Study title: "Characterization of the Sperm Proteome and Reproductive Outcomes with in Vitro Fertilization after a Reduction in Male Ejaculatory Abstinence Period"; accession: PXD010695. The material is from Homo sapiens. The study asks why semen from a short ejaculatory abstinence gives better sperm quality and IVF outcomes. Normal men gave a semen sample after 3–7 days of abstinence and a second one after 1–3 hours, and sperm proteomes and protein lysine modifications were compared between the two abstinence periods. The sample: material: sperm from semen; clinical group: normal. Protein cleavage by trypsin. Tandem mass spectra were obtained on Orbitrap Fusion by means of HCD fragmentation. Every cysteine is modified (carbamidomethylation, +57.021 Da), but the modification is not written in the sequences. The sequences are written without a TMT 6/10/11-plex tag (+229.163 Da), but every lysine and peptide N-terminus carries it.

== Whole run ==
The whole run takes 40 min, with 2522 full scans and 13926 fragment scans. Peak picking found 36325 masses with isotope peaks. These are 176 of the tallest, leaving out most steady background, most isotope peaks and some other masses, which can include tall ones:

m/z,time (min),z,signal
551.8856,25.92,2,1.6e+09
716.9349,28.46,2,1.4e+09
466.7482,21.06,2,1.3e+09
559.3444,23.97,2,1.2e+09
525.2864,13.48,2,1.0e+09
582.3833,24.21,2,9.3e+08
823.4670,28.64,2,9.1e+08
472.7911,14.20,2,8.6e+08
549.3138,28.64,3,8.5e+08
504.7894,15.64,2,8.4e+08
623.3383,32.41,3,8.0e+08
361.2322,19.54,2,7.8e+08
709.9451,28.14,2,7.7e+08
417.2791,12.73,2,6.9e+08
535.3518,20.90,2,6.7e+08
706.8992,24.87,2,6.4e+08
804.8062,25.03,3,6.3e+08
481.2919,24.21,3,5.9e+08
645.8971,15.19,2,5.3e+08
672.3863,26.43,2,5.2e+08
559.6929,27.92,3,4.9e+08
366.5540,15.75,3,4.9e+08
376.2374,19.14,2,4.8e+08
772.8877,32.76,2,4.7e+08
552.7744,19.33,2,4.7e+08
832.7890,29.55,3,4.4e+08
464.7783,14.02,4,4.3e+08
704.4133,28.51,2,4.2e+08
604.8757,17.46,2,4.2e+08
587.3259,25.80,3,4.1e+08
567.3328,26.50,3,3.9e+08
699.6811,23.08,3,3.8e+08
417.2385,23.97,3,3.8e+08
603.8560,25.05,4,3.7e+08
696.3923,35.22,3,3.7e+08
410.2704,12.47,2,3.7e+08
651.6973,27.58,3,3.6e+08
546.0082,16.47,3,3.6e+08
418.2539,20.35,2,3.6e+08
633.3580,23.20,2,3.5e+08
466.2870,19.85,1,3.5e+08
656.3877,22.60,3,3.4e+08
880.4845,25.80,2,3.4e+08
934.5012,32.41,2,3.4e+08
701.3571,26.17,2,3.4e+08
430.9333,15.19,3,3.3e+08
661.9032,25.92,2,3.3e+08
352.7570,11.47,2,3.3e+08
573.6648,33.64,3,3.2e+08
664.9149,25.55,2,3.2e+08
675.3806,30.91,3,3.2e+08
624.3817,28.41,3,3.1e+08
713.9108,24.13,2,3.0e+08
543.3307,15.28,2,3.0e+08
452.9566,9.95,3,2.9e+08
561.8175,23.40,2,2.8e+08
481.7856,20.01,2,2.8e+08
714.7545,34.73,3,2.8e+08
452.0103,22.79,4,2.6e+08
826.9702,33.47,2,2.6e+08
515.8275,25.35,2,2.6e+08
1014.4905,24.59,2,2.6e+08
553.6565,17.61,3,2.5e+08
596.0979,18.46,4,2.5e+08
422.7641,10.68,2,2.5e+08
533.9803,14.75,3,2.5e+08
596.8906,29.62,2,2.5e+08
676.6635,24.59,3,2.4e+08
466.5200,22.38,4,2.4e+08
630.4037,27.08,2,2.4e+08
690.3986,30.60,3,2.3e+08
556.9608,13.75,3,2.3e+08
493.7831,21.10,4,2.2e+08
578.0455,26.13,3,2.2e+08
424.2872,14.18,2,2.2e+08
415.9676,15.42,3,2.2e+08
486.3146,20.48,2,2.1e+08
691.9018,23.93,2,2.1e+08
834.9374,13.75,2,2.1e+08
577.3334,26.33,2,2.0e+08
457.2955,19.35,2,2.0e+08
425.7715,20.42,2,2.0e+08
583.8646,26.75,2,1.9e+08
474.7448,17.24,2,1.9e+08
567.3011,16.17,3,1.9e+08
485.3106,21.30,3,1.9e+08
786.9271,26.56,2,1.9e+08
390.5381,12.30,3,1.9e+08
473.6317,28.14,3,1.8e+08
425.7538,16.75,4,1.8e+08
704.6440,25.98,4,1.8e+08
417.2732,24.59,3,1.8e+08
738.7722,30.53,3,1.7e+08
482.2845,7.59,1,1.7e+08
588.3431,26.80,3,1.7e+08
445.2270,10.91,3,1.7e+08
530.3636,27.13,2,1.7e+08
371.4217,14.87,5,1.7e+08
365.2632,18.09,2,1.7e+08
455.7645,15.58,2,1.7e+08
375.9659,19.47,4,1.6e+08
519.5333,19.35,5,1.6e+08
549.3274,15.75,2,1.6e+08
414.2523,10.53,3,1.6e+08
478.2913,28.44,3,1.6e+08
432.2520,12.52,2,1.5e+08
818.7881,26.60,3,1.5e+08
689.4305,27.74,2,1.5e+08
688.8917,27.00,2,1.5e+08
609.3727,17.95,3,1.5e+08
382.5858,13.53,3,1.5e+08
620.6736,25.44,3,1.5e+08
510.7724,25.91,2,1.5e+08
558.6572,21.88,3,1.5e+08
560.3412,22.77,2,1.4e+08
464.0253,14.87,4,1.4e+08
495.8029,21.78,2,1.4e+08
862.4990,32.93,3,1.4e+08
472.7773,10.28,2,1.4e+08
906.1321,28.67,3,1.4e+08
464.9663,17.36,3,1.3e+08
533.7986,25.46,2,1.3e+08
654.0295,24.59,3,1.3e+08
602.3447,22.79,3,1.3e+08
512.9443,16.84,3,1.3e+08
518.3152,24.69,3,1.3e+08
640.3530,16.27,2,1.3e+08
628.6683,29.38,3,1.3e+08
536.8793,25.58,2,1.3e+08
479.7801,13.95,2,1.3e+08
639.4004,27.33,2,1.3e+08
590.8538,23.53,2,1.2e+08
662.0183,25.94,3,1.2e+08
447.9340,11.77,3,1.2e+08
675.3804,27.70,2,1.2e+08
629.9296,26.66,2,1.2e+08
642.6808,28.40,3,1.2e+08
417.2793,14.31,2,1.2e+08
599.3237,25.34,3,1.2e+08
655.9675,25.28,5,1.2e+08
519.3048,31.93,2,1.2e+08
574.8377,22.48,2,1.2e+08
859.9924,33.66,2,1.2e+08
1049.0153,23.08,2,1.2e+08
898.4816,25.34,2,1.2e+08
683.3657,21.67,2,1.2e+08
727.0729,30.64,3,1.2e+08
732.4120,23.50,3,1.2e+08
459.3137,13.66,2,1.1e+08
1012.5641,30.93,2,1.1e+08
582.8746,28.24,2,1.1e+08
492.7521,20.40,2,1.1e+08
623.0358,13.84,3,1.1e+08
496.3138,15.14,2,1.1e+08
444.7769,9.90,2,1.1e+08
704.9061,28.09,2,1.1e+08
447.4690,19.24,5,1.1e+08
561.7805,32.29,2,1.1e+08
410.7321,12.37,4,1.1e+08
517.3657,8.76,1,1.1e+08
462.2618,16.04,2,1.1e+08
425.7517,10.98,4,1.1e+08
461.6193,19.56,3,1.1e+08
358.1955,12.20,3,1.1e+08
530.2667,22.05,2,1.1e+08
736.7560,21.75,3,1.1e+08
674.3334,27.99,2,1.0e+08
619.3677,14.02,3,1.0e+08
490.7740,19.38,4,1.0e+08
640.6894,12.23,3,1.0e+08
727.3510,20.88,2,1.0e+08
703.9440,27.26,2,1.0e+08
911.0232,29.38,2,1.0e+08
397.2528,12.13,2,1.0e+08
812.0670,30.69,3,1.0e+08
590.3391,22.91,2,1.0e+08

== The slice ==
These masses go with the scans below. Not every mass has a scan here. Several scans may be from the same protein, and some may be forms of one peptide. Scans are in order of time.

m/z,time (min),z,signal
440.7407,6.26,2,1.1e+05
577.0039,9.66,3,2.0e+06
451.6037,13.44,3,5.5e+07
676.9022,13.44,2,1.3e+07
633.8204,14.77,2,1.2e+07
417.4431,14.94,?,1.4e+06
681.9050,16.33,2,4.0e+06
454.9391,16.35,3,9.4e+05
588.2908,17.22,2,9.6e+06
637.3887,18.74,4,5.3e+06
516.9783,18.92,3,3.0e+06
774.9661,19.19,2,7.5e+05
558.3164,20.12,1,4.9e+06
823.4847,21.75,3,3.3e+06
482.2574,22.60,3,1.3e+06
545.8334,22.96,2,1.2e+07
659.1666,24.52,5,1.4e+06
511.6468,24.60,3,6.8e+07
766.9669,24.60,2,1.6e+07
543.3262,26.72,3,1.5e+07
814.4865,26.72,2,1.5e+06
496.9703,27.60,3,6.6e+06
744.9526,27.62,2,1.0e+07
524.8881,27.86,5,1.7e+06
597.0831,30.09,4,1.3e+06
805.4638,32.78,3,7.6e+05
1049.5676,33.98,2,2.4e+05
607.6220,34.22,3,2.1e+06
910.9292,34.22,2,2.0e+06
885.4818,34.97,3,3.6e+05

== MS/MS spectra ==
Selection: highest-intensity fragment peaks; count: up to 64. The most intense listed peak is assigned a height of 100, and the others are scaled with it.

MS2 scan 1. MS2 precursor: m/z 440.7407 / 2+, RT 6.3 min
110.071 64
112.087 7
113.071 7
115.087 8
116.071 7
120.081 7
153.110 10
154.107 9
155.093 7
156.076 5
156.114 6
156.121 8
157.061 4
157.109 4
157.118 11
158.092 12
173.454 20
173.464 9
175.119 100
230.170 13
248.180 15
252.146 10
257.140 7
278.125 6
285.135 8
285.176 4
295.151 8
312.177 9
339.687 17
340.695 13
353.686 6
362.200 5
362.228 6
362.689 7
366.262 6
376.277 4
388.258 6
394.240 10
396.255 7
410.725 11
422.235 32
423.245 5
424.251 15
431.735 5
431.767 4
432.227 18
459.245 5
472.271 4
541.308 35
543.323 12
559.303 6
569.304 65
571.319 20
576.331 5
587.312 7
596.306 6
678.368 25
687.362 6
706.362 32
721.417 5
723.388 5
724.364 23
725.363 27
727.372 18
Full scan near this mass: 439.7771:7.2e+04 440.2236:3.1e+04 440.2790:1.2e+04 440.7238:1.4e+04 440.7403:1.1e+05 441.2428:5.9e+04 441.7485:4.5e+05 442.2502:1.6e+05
Assignments: -
Candidate: no confident match

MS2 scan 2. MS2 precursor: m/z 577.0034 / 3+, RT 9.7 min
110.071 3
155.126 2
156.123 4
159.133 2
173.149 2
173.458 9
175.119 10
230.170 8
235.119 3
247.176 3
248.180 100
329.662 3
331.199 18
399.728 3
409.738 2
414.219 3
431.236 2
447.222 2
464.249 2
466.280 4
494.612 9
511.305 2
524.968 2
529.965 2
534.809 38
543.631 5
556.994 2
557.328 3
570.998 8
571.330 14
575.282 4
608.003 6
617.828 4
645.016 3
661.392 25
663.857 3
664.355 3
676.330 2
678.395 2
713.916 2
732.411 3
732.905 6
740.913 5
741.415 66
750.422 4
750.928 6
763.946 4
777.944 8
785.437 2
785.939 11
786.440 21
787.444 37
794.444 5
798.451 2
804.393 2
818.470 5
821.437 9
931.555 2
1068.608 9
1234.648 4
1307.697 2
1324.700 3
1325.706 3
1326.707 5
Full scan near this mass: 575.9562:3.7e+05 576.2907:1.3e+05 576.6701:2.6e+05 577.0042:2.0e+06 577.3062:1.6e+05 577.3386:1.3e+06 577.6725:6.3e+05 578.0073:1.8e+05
Assignments: -
Candidate: no confident match

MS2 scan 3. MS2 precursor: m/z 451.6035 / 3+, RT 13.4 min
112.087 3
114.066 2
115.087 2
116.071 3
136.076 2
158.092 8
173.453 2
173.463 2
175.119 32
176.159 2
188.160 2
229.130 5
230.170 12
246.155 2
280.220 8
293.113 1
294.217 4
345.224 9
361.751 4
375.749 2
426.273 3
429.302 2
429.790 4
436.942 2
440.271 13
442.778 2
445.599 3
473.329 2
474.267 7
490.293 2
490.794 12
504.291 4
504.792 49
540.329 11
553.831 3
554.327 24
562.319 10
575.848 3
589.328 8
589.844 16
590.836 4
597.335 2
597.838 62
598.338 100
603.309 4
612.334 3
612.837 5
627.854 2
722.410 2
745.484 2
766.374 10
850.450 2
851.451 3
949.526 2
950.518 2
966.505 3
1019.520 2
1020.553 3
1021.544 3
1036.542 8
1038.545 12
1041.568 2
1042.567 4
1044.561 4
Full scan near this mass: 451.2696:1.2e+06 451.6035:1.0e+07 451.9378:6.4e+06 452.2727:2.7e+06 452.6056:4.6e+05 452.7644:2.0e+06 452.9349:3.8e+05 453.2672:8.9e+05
Assignments:
  504.792 b_4++
  175.119 y_1
  554.327 b_5++
  589.844 b_6++
  440.271 b_3++
  230.170 tag ion
  766.374 y_6
  345.224 y_3
  158.092 y_1-NH3
  474.267 y_4
  229.130 y_2-NH3
  294.217 b_1++
  603.309 y_5
  112.087 imm R-NH3
  445.599 parent-H2O+++
  136.076 imm Y
  375.749 b_2++
  246.155 y_2
Candidate: KYEEVAR
Confidence: near certain, 99%

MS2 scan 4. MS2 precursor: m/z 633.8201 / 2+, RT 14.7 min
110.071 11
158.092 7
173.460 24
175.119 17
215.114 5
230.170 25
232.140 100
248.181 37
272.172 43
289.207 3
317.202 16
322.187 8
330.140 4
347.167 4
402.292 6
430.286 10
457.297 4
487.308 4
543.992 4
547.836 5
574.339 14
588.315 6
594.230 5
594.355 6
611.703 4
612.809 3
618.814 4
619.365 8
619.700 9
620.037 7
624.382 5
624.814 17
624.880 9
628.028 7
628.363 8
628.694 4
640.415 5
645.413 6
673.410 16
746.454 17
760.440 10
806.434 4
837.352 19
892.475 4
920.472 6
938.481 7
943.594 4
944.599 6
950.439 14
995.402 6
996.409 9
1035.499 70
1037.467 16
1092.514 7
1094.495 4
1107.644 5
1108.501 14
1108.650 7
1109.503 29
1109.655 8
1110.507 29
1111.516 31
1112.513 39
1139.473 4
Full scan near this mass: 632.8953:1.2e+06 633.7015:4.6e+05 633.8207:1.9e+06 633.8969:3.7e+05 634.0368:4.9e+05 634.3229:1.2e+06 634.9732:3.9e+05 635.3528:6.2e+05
Assignments:
  232.140 y_2
  1035.499 b_8
  230.170 tag ion
  837.352 y_8
  624.814 parent-H2O++
  175.119 y_1
  317.202 b_1
  673.410 b_5
  950.439 y_9
  574.339 b_4
  430.286 b_2
  760.440 b_6
  158.092 y_1-NH3
  1092.514 b_9
  402.292 a_2
  645.413 a_5
  920.472 b_7
  594.230 y_5
  215.114 y_2-NH3
  892.475 a_7
  347.167 y_3
  487.308 b_3
  330.140 y_3-NH3
  289.207 a_1
Candidate: SIGSVSCDGR
Confidence: near certain, 99%

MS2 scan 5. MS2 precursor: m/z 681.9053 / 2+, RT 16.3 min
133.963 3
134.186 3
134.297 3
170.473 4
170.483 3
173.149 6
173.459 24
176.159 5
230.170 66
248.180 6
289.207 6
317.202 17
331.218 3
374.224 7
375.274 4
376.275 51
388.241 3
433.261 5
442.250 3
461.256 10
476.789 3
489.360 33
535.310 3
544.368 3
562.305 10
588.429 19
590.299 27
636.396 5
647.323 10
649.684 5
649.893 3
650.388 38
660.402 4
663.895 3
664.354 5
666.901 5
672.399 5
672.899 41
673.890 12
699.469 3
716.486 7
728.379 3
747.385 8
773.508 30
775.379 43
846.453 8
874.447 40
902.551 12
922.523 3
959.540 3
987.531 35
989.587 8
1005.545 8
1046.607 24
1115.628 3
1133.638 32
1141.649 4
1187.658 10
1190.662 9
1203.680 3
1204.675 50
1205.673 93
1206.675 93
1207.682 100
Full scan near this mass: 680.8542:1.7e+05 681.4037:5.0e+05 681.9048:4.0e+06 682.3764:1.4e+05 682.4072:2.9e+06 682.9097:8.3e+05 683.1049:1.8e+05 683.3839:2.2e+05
Assignments:
  230.170 tag ion
  376.275 y_1
  775.379 b_6
  672.899 parent-H2O++
  874.447 b_7
  987.531 b_8
  489.360 y_2
  773.508 y_5
  590.299 b_4
  1046.607 y_8
  588.429 y_3
  317.202 b_1
  902.551 y_6
  647.323 b_5
  461.256 b_3
  562.305 a_4
  846.453 a_7
  989.587 y_7
  747.385 a_6
  716.486 y_4
  374.224 b_2
  289.207 a_1
  433.261 a_3
  959.540 a_8
Candidate: SGSEGQVLK
Confidence: near certain, 99%

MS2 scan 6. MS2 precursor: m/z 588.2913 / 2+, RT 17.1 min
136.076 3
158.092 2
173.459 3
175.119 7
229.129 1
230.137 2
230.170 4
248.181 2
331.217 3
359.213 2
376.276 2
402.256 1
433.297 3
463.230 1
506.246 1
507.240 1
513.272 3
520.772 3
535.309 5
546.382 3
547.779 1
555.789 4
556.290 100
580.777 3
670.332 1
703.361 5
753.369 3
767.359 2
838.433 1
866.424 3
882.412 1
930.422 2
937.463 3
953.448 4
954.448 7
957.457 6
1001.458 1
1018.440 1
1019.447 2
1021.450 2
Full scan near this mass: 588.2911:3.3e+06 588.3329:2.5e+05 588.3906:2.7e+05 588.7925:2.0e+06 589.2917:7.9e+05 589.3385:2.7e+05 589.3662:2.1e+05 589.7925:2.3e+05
Assignments:
  556.290 parent-CH4SO++
  175.119 y_1
  703.361 b_4-CH4SO
  230.170 tag ion
  136.076 imm Y
  866.424 b_5-CH4SO
  753.369 y_6-CH4SO
  937.463 b_6-CH4SO
  331.217 a_1
  767.359 b_4
  359.213 b_1
  158.092 y_1-NH3
  930.422 b_5
  229.129 y_2-NH3
  670.332 y_5
  506.246 b_2
  1001.458 b_6
Candidate: EM[+15.9949]FNYAR
Confidence: very likely, 90%

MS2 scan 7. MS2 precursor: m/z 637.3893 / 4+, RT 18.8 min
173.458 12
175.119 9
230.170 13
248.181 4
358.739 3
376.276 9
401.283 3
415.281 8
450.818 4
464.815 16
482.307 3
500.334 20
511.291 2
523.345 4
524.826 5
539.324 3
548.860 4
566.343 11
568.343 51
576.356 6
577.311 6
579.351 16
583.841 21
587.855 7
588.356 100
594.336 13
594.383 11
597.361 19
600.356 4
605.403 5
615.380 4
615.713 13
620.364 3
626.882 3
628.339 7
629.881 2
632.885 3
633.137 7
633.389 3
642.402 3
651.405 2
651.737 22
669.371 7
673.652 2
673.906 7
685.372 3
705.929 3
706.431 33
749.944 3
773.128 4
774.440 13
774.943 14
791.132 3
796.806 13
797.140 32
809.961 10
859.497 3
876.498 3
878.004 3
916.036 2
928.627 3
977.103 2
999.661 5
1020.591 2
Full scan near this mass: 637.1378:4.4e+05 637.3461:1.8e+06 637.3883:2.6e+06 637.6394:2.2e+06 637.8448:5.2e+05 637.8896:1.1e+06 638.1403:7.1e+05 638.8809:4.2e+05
Assignments:
  568.343 y_8++
  706.431 b_9++
  651.737 b_12+++
  500.334 b_5++
  464.815 b_4++
  774.943 y_12++ iso1
  774.440 y_12++
  594.336 y_5
  230.170 tag ion
  809.961 y_13++
  175.119 y_1
  415.281 b_3++
  669.371 y_10++
  633.137 parent-NH3++++
  577.311 y_5-NH3
  524.826 y_7++
  999.661 b_5
  605.403 b_7++
  548.860 b_6++
  633.389 parent-NH3++++ iso1
  632.885 parent-H2O++++
  859.497 y_14++
  749.944 b_10++
  928.627 b_4
  358.739 b_2++
  916.036 y_15++
  977.103 b_12++
Candidate: EKIVAPISDSPKPPPQR
Confidence: near certain, 99%

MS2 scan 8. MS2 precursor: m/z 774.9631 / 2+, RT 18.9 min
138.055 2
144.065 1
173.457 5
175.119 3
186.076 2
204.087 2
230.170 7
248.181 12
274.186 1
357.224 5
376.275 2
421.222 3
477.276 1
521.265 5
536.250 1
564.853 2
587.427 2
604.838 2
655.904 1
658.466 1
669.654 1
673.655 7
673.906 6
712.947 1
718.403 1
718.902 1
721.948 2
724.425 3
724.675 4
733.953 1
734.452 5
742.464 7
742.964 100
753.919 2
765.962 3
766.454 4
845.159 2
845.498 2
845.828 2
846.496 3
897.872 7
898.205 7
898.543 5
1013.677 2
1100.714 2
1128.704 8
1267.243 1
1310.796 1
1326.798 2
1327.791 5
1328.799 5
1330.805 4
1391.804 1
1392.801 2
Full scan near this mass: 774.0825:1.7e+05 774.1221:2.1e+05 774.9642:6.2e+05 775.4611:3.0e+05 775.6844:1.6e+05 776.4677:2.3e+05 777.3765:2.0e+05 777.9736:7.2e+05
Assignments:
  742.964 parent-CH4SO++
  1128.704 b_6
  230.170 tag ion
  357.224 y_3-CH4SO
  766.454 parent-NH3++
  421.222 y_3
  175.119 y_1
  765.962 parent-H2O++
  1013.677 b_5
  564.853 b_6++
  587.427 b_1
  1100.714 a_6
  536.250 y_4
  274.186 y_2
  658.466 b_2
Candidate: KAILEDM[+15.9949]VR
Confidence: very likely, 90%

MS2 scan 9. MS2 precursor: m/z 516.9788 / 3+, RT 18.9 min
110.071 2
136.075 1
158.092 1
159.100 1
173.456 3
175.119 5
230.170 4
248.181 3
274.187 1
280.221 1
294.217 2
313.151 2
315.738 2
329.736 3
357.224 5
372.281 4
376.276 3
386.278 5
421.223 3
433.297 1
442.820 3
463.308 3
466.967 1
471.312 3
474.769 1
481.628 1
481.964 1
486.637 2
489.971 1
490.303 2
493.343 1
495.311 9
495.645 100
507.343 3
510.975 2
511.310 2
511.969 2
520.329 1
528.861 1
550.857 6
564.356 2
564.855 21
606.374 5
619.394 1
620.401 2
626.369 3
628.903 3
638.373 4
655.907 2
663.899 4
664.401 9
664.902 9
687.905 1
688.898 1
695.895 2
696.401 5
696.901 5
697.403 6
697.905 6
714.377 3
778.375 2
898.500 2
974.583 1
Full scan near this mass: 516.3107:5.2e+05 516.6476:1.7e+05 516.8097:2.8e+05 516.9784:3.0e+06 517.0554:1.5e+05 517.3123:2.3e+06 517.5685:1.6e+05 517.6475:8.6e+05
The same neutral mass as scan 8, at another charge and at about the same time. Shared peaks include scan 8's b_6++, y_1, y_2 and y_3.
Assignments:
  495.645 parent-CH4SO+++
  564.855 b_6++
  175.119 y_1
  357.224 y_3-CH4SO
  386.278 b_3++
  230.170 tag ion
  638.373 b_7++
  442.820 b_4++
  329.736 b_2++
  714.377 y_6-CH4SO
  507.343 b_5++
  421.223 y_3
  294.217 b_1++
  511.310 parent-H2O+++ iso1
  510.975 parent-H2O+++
  778.375 y_6
  898.500 y_8-CH4SO
  158.092 y_1-NH3
  274.187 y_2
  687.905 b_8++
Candidate: KAILEDM[+15.9949]VR
Confidence: near certain, 99%

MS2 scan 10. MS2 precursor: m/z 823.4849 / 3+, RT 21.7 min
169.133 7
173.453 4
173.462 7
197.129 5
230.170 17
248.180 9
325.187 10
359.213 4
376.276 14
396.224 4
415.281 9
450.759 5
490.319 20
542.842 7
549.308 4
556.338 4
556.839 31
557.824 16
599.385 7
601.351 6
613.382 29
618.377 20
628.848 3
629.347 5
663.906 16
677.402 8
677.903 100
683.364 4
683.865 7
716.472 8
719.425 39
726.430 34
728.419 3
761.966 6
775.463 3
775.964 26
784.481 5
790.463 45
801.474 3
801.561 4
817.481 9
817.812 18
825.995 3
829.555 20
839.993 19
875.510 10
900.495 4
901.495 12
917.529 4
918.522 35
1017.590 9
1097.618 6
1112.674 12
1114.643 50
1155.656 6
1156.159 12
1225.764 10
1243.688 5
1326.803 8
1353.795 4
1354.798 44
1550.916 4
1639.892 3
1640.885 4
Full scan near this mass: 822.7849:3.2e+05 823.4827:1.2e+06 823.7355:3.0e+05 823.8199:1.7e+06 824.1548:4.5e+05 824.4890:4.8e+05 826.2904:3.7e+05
Assignments:
  677.903 b_8++
  1114.643 y_8
  790.463 y_5
  1354.798 b_8
  719.425 y_4
  918.522 y_6
  726.430 b_9++
  556.839 b_6++
  613.382 b_7++
  775.964 b_10++
  829.555 b_3
  490.319 y_2
  618.377 y_3
  839.993 b_11++
  817.812 parent-NH3+++
  230.170 tag ion
  557.824 y_8++
  376.276 y_1
  1112.674 b_6
  901.495 y_6-NH3
  1225.764 b_7
  325.187 int PVQ
  875.510 b_12++
  415.281 b_3++
  817.481 parent-H2O+++
  1017.590 y_7
  716.472 b_2
  1326.803 a_8
  169.133 int PV-CO
  1097.618 y_8-NH3
  601.351 y_3-NH3
  1243.688 y_9
  450.759 y_6-H2O++
  197.129 int PV
  801.561 a_3
  1550.916 b_10
  917.529 b_13-NH3++
  396.224 int PVQA
  1640.885 y_13 iso1
  549.308 y_8-NH3++
  359.213 b_1
  1639.892 y_13
Candidate: EKLPGELEPVQATQNK
Confidence: near certain, 99%

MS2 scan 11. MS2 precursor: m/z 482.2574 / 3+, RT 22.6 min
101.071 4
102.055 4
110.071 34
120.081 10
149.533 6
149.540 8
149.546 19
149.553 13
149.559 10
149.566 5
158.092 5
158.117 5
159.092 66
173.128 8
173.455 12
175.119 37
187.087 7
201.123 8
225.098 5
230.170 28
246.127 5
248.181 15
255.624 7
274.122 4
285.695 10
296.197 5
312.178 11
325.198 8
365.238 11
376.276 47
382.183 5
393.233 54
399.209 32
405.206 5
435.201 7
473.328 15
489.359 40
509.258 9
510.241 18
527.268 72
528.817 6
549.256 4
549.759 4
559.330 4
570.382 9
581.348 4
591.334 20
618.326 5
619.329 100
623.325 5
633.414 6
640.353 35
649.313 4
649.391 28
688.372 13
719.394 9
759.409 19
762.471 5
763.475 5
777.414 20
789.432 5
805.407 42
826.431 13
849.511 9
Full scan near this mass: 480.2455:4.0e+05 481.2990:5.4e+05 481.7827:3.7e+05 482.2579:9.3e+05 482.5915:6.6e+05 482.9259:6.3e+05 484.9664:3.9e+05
Assignments:
  619.329 b_3
  527.268 y_4
  159.092 imm W
  393.233 b_1
  805.407 b_4
  175.119 y_1
  640.353 y_5
  110.071 imm H
  399.209 y_3
  230.170 tag ion
  777.414 a_4
  591.334 a_3
  510.241 y_4-NH3
  826.431 y_6
  365.238 a_1
  312.178 y_2
  509.258 y_4-H2O
  255.624 y_4-NH3++
  158.092 y_1-NH3
  225.098 int SH
  623.325 y_5-NH3
  382.183 y_3-NH3
  405.206 y_6-NH3++
  101.071 imm Q
  102.055 imm E
Candidate: YPEWLQSHR
Confidence: near certain, 99%

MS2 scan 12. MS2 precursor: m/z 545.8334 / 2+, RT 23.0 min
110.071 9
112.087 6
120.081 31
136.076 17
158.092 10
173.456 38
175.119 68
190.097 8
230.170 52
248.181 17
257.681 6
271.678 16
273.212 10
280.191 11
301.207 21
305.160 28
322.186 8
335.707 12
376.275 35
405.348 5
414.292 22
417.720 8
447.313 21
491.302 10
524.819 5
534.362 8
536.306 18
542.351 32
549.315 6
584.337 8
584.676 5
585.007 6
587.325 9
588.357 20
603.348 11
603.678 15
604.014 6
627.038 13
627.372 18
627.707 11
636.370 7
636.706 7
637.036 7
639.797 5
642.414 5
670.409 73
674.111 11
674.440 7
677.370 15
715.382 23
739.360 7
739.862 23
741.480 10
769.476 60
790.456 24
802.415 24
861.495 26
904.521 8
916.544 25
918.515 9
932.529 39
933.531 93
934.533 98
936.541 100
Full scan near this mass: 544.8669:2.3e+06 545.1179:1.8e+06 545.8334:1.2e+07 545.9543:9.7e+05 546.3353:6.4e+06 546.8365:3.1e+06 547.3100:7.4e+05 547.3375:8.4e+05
Assignments:
  670.409 b_4
  175.119 y_1
  769.476 b_5
  230.170 tag ion
  542.351 b_3
  120.081 imm F
  305.160 y_2-NH3
  916.544 b_6
  790.456 y_6
  414.292 b_2
  301.207 b_1
  677.370 y_5
  158.092 y_1-NH3
  273.212 a_1
  741.480 a_5
  322.186 y_2
  112.087 imm R-NH3
  549.315 y_4
  642.414 a_4
Candidate: ALQQVFR
Confidence: near certain, 99%

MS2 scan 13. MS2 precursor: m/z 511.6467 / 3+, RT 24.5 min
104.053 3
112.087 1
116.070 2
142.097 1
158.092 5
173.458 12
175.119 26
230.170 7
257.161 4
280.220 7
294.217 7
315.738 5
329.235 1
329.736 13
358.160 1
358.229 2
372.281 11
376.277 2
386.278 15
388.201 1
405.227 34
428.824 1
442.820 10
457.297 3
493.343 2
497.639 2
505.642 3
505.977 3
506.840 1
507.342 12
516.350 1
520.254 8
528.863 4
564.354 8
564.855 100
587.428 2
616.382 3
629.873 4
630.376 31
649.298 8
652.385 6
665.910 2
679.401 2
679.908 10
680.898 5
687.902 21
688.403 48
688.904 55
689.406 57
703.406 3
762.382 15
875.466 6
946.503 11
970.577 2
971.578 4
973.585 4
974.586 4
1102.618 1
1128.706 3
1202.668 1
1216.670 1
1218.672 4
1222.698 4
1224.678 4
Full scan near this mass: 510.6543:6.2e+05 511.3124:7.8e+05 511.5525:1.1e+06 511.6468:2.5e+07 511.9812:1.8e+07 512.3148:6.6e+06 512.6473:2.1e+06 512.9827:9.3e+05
Against scan 8, this peptide measures about 15.99 Da lighter. Shared peaks include scan 8's b_1, b_6, b_6++ and y_1. Moved by the same mass: that scan's y_3 to 405.227, y_4 to 520.254.
Assignments:
  564.855 b_6++
  405.227 y_3
  630.376 b_7++
  175.119 y_1
  762.382 y_6
  386.278 b_3++
  329.736 b_2++
  507.342 b_5++
  946.503 y_8
  679.908 b_8++
  442.820 b_4++
  520.254 y_4
  649.298 y_5
  294.217 b_1++
  230.170 tag ion
  875.466 y_7
  158.092 y_1-NH3
  257.161 y_2-NH3
  505.977 parent-H2O+++ iso1
  505.642 parent-H2O+++
  104.053 imm M
  1128.706 b_6
  587.428 b_1
  358.160 int LED
  388.201 y_3-NH3
  112.087 imm R-NH3
Candidate: KAILEDMVR
Confidence: near certain, 99%

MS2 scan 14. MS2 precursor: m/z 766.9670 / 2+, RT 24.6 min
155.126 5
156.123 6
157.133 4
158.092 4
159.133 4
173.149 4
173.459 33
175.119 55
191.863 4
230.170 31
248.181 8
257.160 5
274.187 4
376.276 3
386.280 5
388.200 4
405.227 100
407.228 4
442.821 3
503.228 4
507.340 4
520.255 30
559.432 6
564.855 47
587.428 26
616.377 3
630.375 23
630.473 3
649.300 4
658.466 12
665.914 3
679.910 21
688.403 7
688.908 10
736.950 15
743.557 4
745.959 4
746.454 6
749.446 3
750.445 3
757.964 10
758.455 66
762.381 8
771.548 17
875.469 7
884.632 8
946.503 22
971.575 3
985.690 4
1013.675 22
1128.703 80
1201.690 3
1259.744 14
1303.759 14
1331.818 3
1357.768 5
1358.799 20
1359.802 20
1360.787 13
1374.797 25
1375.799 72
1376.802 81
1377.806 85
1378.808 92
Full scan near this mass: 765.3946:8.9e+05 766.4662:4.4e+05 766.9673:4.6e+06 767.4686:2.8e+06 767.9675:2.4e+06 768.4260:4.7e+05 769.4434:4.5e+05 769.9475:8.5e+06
Same neutral mass as scan 13, in a different charge state and at about the same time. Recurring here: that scan's b_8++, y_1, y_3, y_4, y_5, y_6, y_7 and y_8.
Assignments:
  405.227 y_3
  1128.703 b_6
  758.455 parent-NH3++
  175.119 y_1
  564.855 b_6++
  230.170 tag ion
  520.255 y_4
  587.428 b_1
  630.375 b_7++
  1013.675 b_5
  946.503 y_8
  679.910 b_8++
  771.548 b_3
  1259.744 b_7
  658.466 b_2
  757.964 parent-H2O++
  884.632 b_4
  762.381 y_6
  875.469 y_7
  559.432 a_1
  257.160 y_2-NH3
  507.340 b_5++
  388.200 y_3-NH3
  503.228 y_4-NH3
  743.557 a_3
  649.300 y_5
  274.187 y_2
  158.092 y_1-NH3
  630.473 a_2
  442.821 b_4++
Candidate: KAILEDMVR
Confidence: near certain, 99%

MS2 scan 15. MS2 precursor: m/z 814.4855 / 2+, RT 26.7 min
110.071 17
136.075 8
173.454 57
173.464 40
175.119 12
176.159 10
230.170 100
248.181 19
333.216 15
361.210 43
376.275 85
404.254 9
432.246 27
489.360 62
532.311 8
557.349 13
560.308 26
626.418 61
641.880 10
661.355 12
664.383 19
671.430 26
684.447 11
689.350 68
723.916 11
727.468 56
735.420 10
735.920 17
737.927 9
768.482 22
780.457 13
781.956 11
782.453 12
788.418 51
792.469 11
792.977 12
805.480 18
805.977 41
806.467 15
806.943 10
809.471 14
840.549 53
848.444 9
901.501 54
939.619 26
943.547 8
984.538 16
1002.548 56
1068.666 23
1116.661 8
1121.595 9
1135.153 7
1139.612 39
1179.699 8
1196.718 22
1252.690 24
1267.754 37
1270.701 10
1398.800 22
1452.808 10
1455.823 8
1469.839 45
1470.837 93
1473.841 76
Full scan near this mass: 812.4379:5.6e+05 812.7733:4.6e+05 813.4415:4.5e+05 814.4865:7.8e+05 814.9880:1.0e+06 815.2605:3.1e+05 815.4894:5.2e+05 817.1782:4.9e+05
Assignments:
  230.170 tag ion
  376.275 y_1
  689.350 b_4
  489.360 y_2
  626.418 y_3
  727.468 y_4
  1002.548 b_7
  901.501 b_6
  840.549 y_5
  788.418 b_5
  361.210 b_1
  805.977 parent-NH3++
  1139.612 b_8
  1267.754 y_9
  432.246 b_2
  939.619 y_6
  560.308 b_3
  1252.690 b_9
  1068.666 y_7
  1196.718 y_8
  805.480 parent-H2O++
  110.071 imm H
  984.538 b_7-H2O
  333.216 a_1
  661.355 a_4
  1121.595 b_8-H2O
  404.254 a_2
  1179.699 y_8-NH3
  532.311 a_3
Candidate: MAQEVLTHLK
Confidence: near certain, 99%

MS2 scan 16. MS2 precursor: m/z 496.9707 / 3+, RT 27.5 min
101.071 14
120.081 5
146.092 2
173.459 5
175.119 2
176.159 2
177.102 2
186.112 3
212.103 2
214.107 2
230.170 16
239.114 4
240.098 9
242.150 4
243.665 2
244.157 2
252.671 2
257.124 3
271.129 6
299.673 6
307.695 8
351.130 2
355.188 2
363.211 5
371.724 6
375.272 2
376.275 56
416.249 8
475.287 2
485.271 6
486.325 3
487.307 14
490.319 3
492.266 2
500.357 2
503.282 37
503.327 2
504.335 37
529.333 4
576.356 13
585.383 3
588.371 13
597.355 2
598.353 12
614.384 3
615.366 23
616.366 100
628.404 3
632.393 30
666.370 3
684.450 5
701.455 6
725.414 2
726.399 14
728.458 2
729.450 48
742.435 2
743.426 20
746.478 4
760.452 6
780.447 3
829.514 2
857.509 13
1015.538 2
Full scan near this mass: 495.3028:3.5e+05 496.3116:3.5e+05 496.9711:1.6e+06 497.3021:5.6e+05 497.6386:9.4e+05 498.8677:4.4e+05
Assignments:
  616.366 b_3
  376.275 y_1
  729.450 b_4
  503.282 b_2
  504.335 y_2
  632.393 y_3
  615.366 y_3-NH3
  743.426 y_4-NH3
  230.170 tag ion
  101.071 imm Q
  487.307 y_2-NH3
  857.509 b_5
  588.371 a_3
  598.353 b_3-H2O
  416.249 b_1
  760.452 y_4
  485.271 b_2-H2O
  701.455 a_4
  242.150 int LQ
  614.384 y_3-H2O
  257.124 int QQ
  486.325 y_2-H2O
  829.514 a_5
  244.157 y_2-NH3++
  475.287 a_2
  252.671 y_2++
Candidate: WSLLQQQK
Confidence: near certain, 99%

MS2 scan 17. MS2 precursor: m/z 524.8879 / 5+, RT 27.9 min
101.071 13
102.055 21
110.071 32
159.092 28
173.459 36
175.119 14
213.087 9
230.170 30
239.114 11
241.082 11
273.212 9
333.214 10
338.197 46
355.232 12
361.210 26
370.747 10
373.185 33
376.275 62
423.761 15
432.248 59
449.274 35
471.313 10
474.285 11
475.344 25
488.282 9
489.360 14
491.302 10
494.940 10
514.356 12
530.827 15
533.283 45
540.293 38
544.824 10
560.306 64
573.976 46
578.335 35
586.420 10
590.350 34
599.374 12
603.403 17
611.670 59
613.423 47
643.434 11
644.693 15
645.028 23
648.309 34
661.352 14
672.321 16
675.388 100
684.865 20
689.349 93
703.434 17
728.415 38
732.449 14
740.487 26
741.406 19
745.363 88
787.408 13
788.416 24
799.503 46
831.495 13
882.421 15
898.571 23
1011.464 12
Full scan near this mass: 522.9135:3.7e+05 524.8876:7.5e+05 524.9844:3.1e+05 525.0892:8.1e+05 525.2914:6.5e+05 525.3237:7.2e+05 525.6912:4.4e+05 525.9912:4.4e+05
Against scan 15, this peptide measures about 992.45 Da heavier. Shared peaks include that scan's b_1, b_2, b_3, b_4 and b_5.
Assignments:
  689.349 b_4
  745.363 y_6
  560.306 b_3
  611.670 y_13+++
  432.248 b_2
  573.976 y_12+++
  533.283 y_4
  540.293 y_11+++
  648.309 y_5
  373.185 y_6++
  110.071 imm H
  230.170 tag ion
  159.092 imm W
  361.210 b_1
  788.416 b_5
  645.028 y_14+++ iso1
  102.055 imm E
  684.865 y_9++
  741.406 y_10++
  672.321 b_4-NH3
  882.421 y_7
  644.693 y_14+++
  175.119 y_1
  661.352 a_4
  101.071 imm Q
  1011.464 y_8
  239.114 int TH
  333.214 a_1
  213.087 int PD
Candidate: MAQEVLTHLKEHPDAWTR
Confidence: near certain, 99%

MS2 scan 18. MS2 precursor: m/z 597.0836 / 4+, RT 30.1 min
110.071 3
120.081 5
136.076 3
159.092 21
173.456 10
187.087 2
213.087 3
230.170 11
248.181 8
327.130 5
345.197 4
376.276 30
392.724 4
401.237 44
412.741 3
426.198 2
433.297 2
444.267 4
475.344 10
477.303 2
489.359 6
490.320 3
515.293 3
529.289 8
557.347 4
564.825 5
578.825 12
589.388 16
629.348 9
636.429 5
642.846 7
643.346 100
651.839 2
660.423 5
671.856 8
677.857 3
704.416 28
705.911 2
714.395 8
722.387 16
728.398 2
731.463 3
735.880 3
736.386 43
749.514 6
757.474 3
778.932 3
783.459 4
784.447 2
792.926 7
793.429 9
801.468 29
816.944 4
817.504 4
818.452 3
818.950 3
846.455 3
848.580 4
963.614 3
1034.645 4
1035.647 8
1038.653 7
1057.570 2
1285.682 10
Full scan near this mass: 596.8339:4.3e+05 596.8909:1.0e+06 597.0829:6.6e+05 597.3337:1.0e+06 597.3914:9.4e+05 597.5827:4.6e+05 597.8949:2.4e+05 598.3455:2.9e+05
Assignments: -
Candidate: no reliable match

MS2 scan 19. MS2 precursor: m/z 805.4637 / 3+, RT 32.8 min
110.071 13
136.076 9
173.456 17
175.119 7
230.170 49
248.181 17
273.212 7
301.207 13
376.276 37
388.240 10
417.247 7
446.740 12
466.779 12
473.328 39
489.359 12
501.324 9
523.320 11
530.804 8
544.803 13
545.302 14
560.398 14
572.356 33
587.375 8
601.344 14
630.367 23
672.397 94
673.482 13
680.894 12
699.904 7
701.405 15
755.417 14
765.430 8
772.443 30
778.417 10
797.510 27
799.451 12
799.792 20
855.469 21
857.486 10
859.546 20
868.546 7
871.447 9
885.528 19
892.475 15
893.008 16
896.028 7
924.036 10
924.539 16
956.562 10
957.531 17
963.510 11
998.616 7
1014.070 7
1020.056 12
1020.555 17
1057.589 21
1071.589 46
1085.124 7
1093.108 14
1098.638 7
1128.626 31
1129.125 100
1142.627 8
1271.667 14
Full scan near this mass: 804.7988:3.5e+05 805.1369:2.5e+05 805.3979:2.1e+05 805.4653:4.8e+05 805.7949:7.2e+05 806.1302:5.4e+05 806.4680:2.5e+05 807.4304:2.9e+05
Assignments:
  672.397 y_10++
  230.170 tag ion
  1071.589 b_9
  473.328 a_3
  376.276 y_1
  572.356 y_8++
  772.443 b_6
  630.367 b_4
  1057.589 y_18++
  859.546 y_6
  799.792 parent-NH3+++
  885.528 b_7
  1020.555 b_18++ iso1
  957.531 y_16++
  893.008 y_15++
  701.405 b_5
  560.398 y_3
  1271.667 b_11
  673.482 y_4
  301.207 b_1
  799.451 parent-H2O+++
  1020.056 b_18++
  489.359 y_2
  963.510 b_17++
  388.240 b_2
  778.417 b_13++
  857.486 y_14++
  956.562 b_8
  501.324 b_3
  871.447 b_15++
  765.430 y_12++
  1142.627 b_10
  1014.070 y_17++
  998.616 y_7-NH3
  273.212 a_1
Candidate: ASLEAAIADAEQRGELAIK
Confidence: near certain, 99%

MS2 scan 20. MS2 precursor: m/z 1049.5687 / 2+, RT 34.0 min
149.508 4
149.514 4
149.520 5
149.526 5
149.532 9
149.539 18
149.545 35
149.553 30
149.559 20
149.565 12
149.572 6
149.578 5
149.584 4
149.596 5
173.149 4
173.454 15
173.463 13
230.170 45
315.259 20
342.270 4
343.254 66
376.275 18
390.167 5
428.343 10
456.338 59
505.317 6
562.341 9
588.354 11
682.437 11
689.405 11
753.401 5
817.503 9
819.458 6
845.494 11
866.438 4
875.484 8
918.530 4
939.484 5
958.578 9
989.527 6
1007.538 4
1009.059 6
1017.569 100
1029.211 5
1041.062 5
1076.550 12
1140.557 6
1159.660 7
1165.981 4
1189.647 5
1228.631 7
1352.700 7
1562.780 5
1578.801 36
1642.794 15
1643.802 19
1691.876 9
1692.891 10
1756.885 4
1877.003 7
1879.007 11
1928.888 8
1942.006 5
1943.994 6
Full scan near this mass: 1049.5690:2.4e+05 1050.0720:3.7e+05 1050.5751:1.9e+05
Assignments:
  1017.569 parent-CH4SO++
  343.254 b_1
  456.338 b_2
  230.170 tag ion
  1578.801 y_11-CH4SO
  315.259 a_1
  1643.802 y_11 iso1
  376.275 y_1
  1642.794 y_11
  1076.550 y_7-CH4SO
  682.437 b_4
  845.494 b_5
  588.354 y_3-CH4SO
  689.405 y_4-CH4SO
  428.343 a_2
  1692.891 y_12-CH4SO iso1
  817.503 a_5
  958.578 b_6
  1691.876 y_12-CH4SO
  875.484 y_5-CH4SO
  1352.700 y_9-CH4SO
  1159.660 b_8
  1140.557 y_7
  989.527 y_6-CH4SO
  505.317 y_2
  939.484 y_5
  390.167 int PEY
  753.401 y_4
  1041.062 parent-NH3++
  1189.647 y_8-CH4SO
Candidate: ILPEYLSNWTM[+15.9949]EK
Confidence: near certain, 99%

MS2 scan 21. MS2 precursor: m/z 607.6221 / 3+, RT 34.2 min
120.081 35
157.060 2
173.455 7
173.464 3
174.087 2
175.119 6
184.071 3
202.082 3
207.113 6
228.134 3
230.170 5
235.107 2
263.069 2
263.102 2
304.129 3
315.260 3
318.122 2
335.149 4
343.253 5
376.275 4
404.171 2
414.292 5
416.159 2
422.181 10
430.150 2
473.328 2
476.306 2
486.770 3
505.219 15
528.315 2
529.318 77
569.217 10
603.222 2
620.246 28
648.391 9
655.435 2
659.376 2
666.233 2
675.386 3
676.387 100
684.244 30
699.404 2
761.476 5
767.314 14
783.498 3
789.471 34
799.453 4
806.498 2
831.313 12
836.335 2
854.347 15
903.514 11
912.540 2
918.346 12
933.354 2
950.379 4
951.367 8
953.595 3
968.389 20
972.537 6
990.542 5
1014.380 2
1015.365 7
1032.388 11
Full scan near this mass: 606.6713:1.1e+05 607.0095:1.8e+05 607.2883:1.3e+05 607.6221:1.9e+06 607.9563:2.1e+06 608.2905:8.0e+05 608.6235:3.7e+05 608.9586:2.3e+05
Assignments:
  676.387 b_4
  529.318 b_3
  120.081 imm F
  789.471 b_5
  684.244 y_5
  620.246 y_5-CH4SO
  968.389 y_8-CH4SO
  854.347 y_7-CH4SO
  505.219 y_4-CH4SO
  767.314 y_6-CH4SO
  831.313 y_6
  918.346 y_7
  1032.388 y_8
  903.514 b_6
  422.181 y_3
  569.217 y_4
  648.391 a_4
  1015.365 y_8-NH3
  207.113 int SF-CO
  175.119 y_1
  972.537 b_7-H2O
  761.476 a_5
  414.292 b_2
  343.253 b_1
  990.542 b_7
  230.170 tag ion
  335.149 y_2
  184.071 int NS-H2O
  202.082 int NS
  228.134 int LN
  315.260 a_1
  235.107 int SF
  174.087 int NS-CO
  416.159 y_6++
  318.122 y_2-NH3
  263.102 int DF
  1014.380 y_8-H2O
  404.171 y_3-H2O
  263.069 int DM[+15.9949]
  666.233 y_5-H2O
Candidate: IADFLNSFDM[+15.9949]SCR
Confidence: near certain, 99%

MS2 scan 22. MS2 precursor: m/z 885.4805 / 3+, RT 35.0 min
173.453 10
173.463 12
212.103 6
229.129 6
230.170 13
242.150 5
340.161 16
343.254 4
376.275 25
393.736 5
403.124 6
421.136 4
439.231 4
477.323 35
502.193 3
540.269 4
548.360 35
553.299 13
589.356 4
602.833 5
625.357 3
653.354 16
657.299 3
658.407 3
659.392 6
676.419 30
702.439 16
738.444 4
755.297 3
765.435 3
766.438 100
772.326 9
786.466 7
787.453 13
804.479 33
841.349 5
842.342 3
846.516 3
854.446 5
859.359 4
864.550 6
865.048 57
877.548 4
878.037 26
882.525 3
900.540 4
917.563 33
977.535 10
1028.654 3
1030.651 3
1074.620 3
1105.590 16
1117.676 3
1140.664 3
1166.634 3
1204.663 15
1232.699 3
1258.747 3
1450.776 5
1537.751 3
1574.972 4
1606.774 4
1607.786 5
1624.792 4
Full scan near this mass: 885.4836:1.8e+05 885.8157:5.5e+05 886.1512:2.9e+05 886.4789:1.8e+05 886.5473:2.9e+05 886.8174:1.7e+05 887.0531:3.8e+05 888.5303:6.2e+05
Assignments:
  766.438 b_4
  477.323 y_2
  548.360 y_3
  804.479 y_5
  917.563 y_6
  676.419 y_4
  376.275 y_1
  653.354 b_3
  340.161 int PNQ
  1105.590 b_7
  702.439 b_4-CH4SO
  1204.663 b_8
  787.453 y_5-NH3
  230.170 tag ion
  977.535 b_6
  772.326 int PNQVW[+31.9898]D
  786.466 y_5-H2O
  212.103 int PN
  403.124 int W[+31.9898]DS-H2O
  659.392 y_4-NH3
  1450.776 y_10
  242.150 int IQ
  393.736 y_5-H2O++
  1607.786 b_11-H2O iso1
  540.269 b_2
  1606.774 b_11-H2O
  421.136 int W[+31.9898]DS
  900.540 y_6-NH3
  738.444 a_4
  1624.792 b_11
  439.231 int PNQV
  589.356 b_3-CH4SO
  658.407 y_4-H2O
  657.299 int PNQVW[+31.9898]
  1537.751 b_10
  1232.699 y_9
  625.357 a_3
  1117.676 y_8
  1030.651 y_7
  1140.664 b_8-CH4SO
Candidate: YM[+15.9949]LLPNQVW[+31.9898]DSIIQQATK
Confidence: very likely, 90%

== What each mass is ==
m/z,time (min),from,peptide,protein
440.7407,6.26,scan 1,no label,-
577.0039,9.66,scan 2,no label,-
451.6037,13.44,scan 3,KYEEVAR,TPM3 (or a close relative)
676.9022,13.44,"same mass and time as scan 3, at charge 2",KYEEVAR,TPM3 (or a close relative)
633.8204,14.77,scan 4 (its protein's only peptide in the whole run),SIGSVSCDGR,TSPAN16 (rests on one peptide)
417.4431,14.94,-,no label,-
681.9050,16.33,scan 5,SGSEGQVLK,KIF9
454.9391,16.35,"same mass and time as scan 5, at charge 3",SGSEGQVLK,KIF9
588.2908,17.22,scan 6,EM[+15.9949]FNYAR,PSMC6
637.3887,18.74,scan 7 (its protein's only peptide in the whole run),EKIVAPISDSPKPPPQR,PGLS (rests on one peptide)
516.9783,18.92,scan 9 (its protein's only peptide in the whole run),KAILEDM[+15.9949]VR,ACSL1 (or a close relative) (rests on one peptide)
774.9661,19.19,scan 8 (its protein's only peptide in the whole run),KAILEDM[+15.9949]VR,ACSL1 (or a close relative) (rests on one peptide)
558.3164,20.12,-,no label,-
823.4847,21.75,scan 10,EKLPGELEPVQATQNK,EIF3G
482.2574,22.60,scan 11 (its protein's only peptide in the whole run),YPEWLQSHR,PEX19 (rests on one peptide)
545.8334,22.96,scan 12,ALQQVFR,KIF9
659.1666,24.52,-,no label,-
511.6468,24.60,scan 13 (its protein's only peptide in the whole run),KAILEDMVR,ACSL1 (or a close relative) (rests on one peptide)
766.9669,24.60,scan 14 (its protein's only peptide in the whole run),KAILEDMVR,ACSL1 (or a close relative) (rests on one peptide)
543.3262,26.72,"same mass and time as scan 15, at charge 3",MAQEVLTHLK,XPO1
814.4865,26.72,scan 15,MAQEVLTHLK,XPO1
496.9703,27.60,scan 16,WSLLQQQK,KRT8 (or a close relative)
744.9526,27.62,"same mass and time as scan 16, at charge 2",WSLLQQQK,KRT8 (or a close relative)
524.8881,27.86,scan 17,MAQEVLTHLKEHPDAWTR,XPO1
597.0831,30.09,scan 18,no label,-
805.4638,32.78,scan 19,ASLEAAIADAEQRGELAIK,KRT8 (or a close relative)
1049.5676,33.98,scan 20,ILPEYLSNWTM[+15.9949]EK,AIFM1
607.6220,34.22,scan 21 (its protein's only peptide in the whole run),IADFLNSFDM[+15.9949]SCR,BRK1 (rests on one peptide)
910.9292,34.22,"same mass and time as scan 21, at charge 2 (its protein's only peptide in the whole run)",IADFLNSFDM[+15.9949]SCR,BRK1 (rests on one peptide)
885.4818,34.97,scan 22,YM[+15.9949]LLPNQVW[+31.9898]DSIIQQATK,XPO1

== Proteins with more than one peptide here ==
- Scans 5 and 12: 2 peptides of Kinesin-like protein KIF9 (KIF9, Q9HAQ2). These scans cover residues 119-125 and 255-263 of its 790 residues.
- Scans 15, 17 and 22: 3 peptides of Exportin-1 (XPO1, O14980). These scans cover residues 45-62 and 657-674 of its 1071 residues.
- Scans 16 and 19: 2 peptides of Keratin, type II cytoskeletal 8 (KRT8, P05787). These scans cover residues 123-130 and 329-347 of its 483 residues.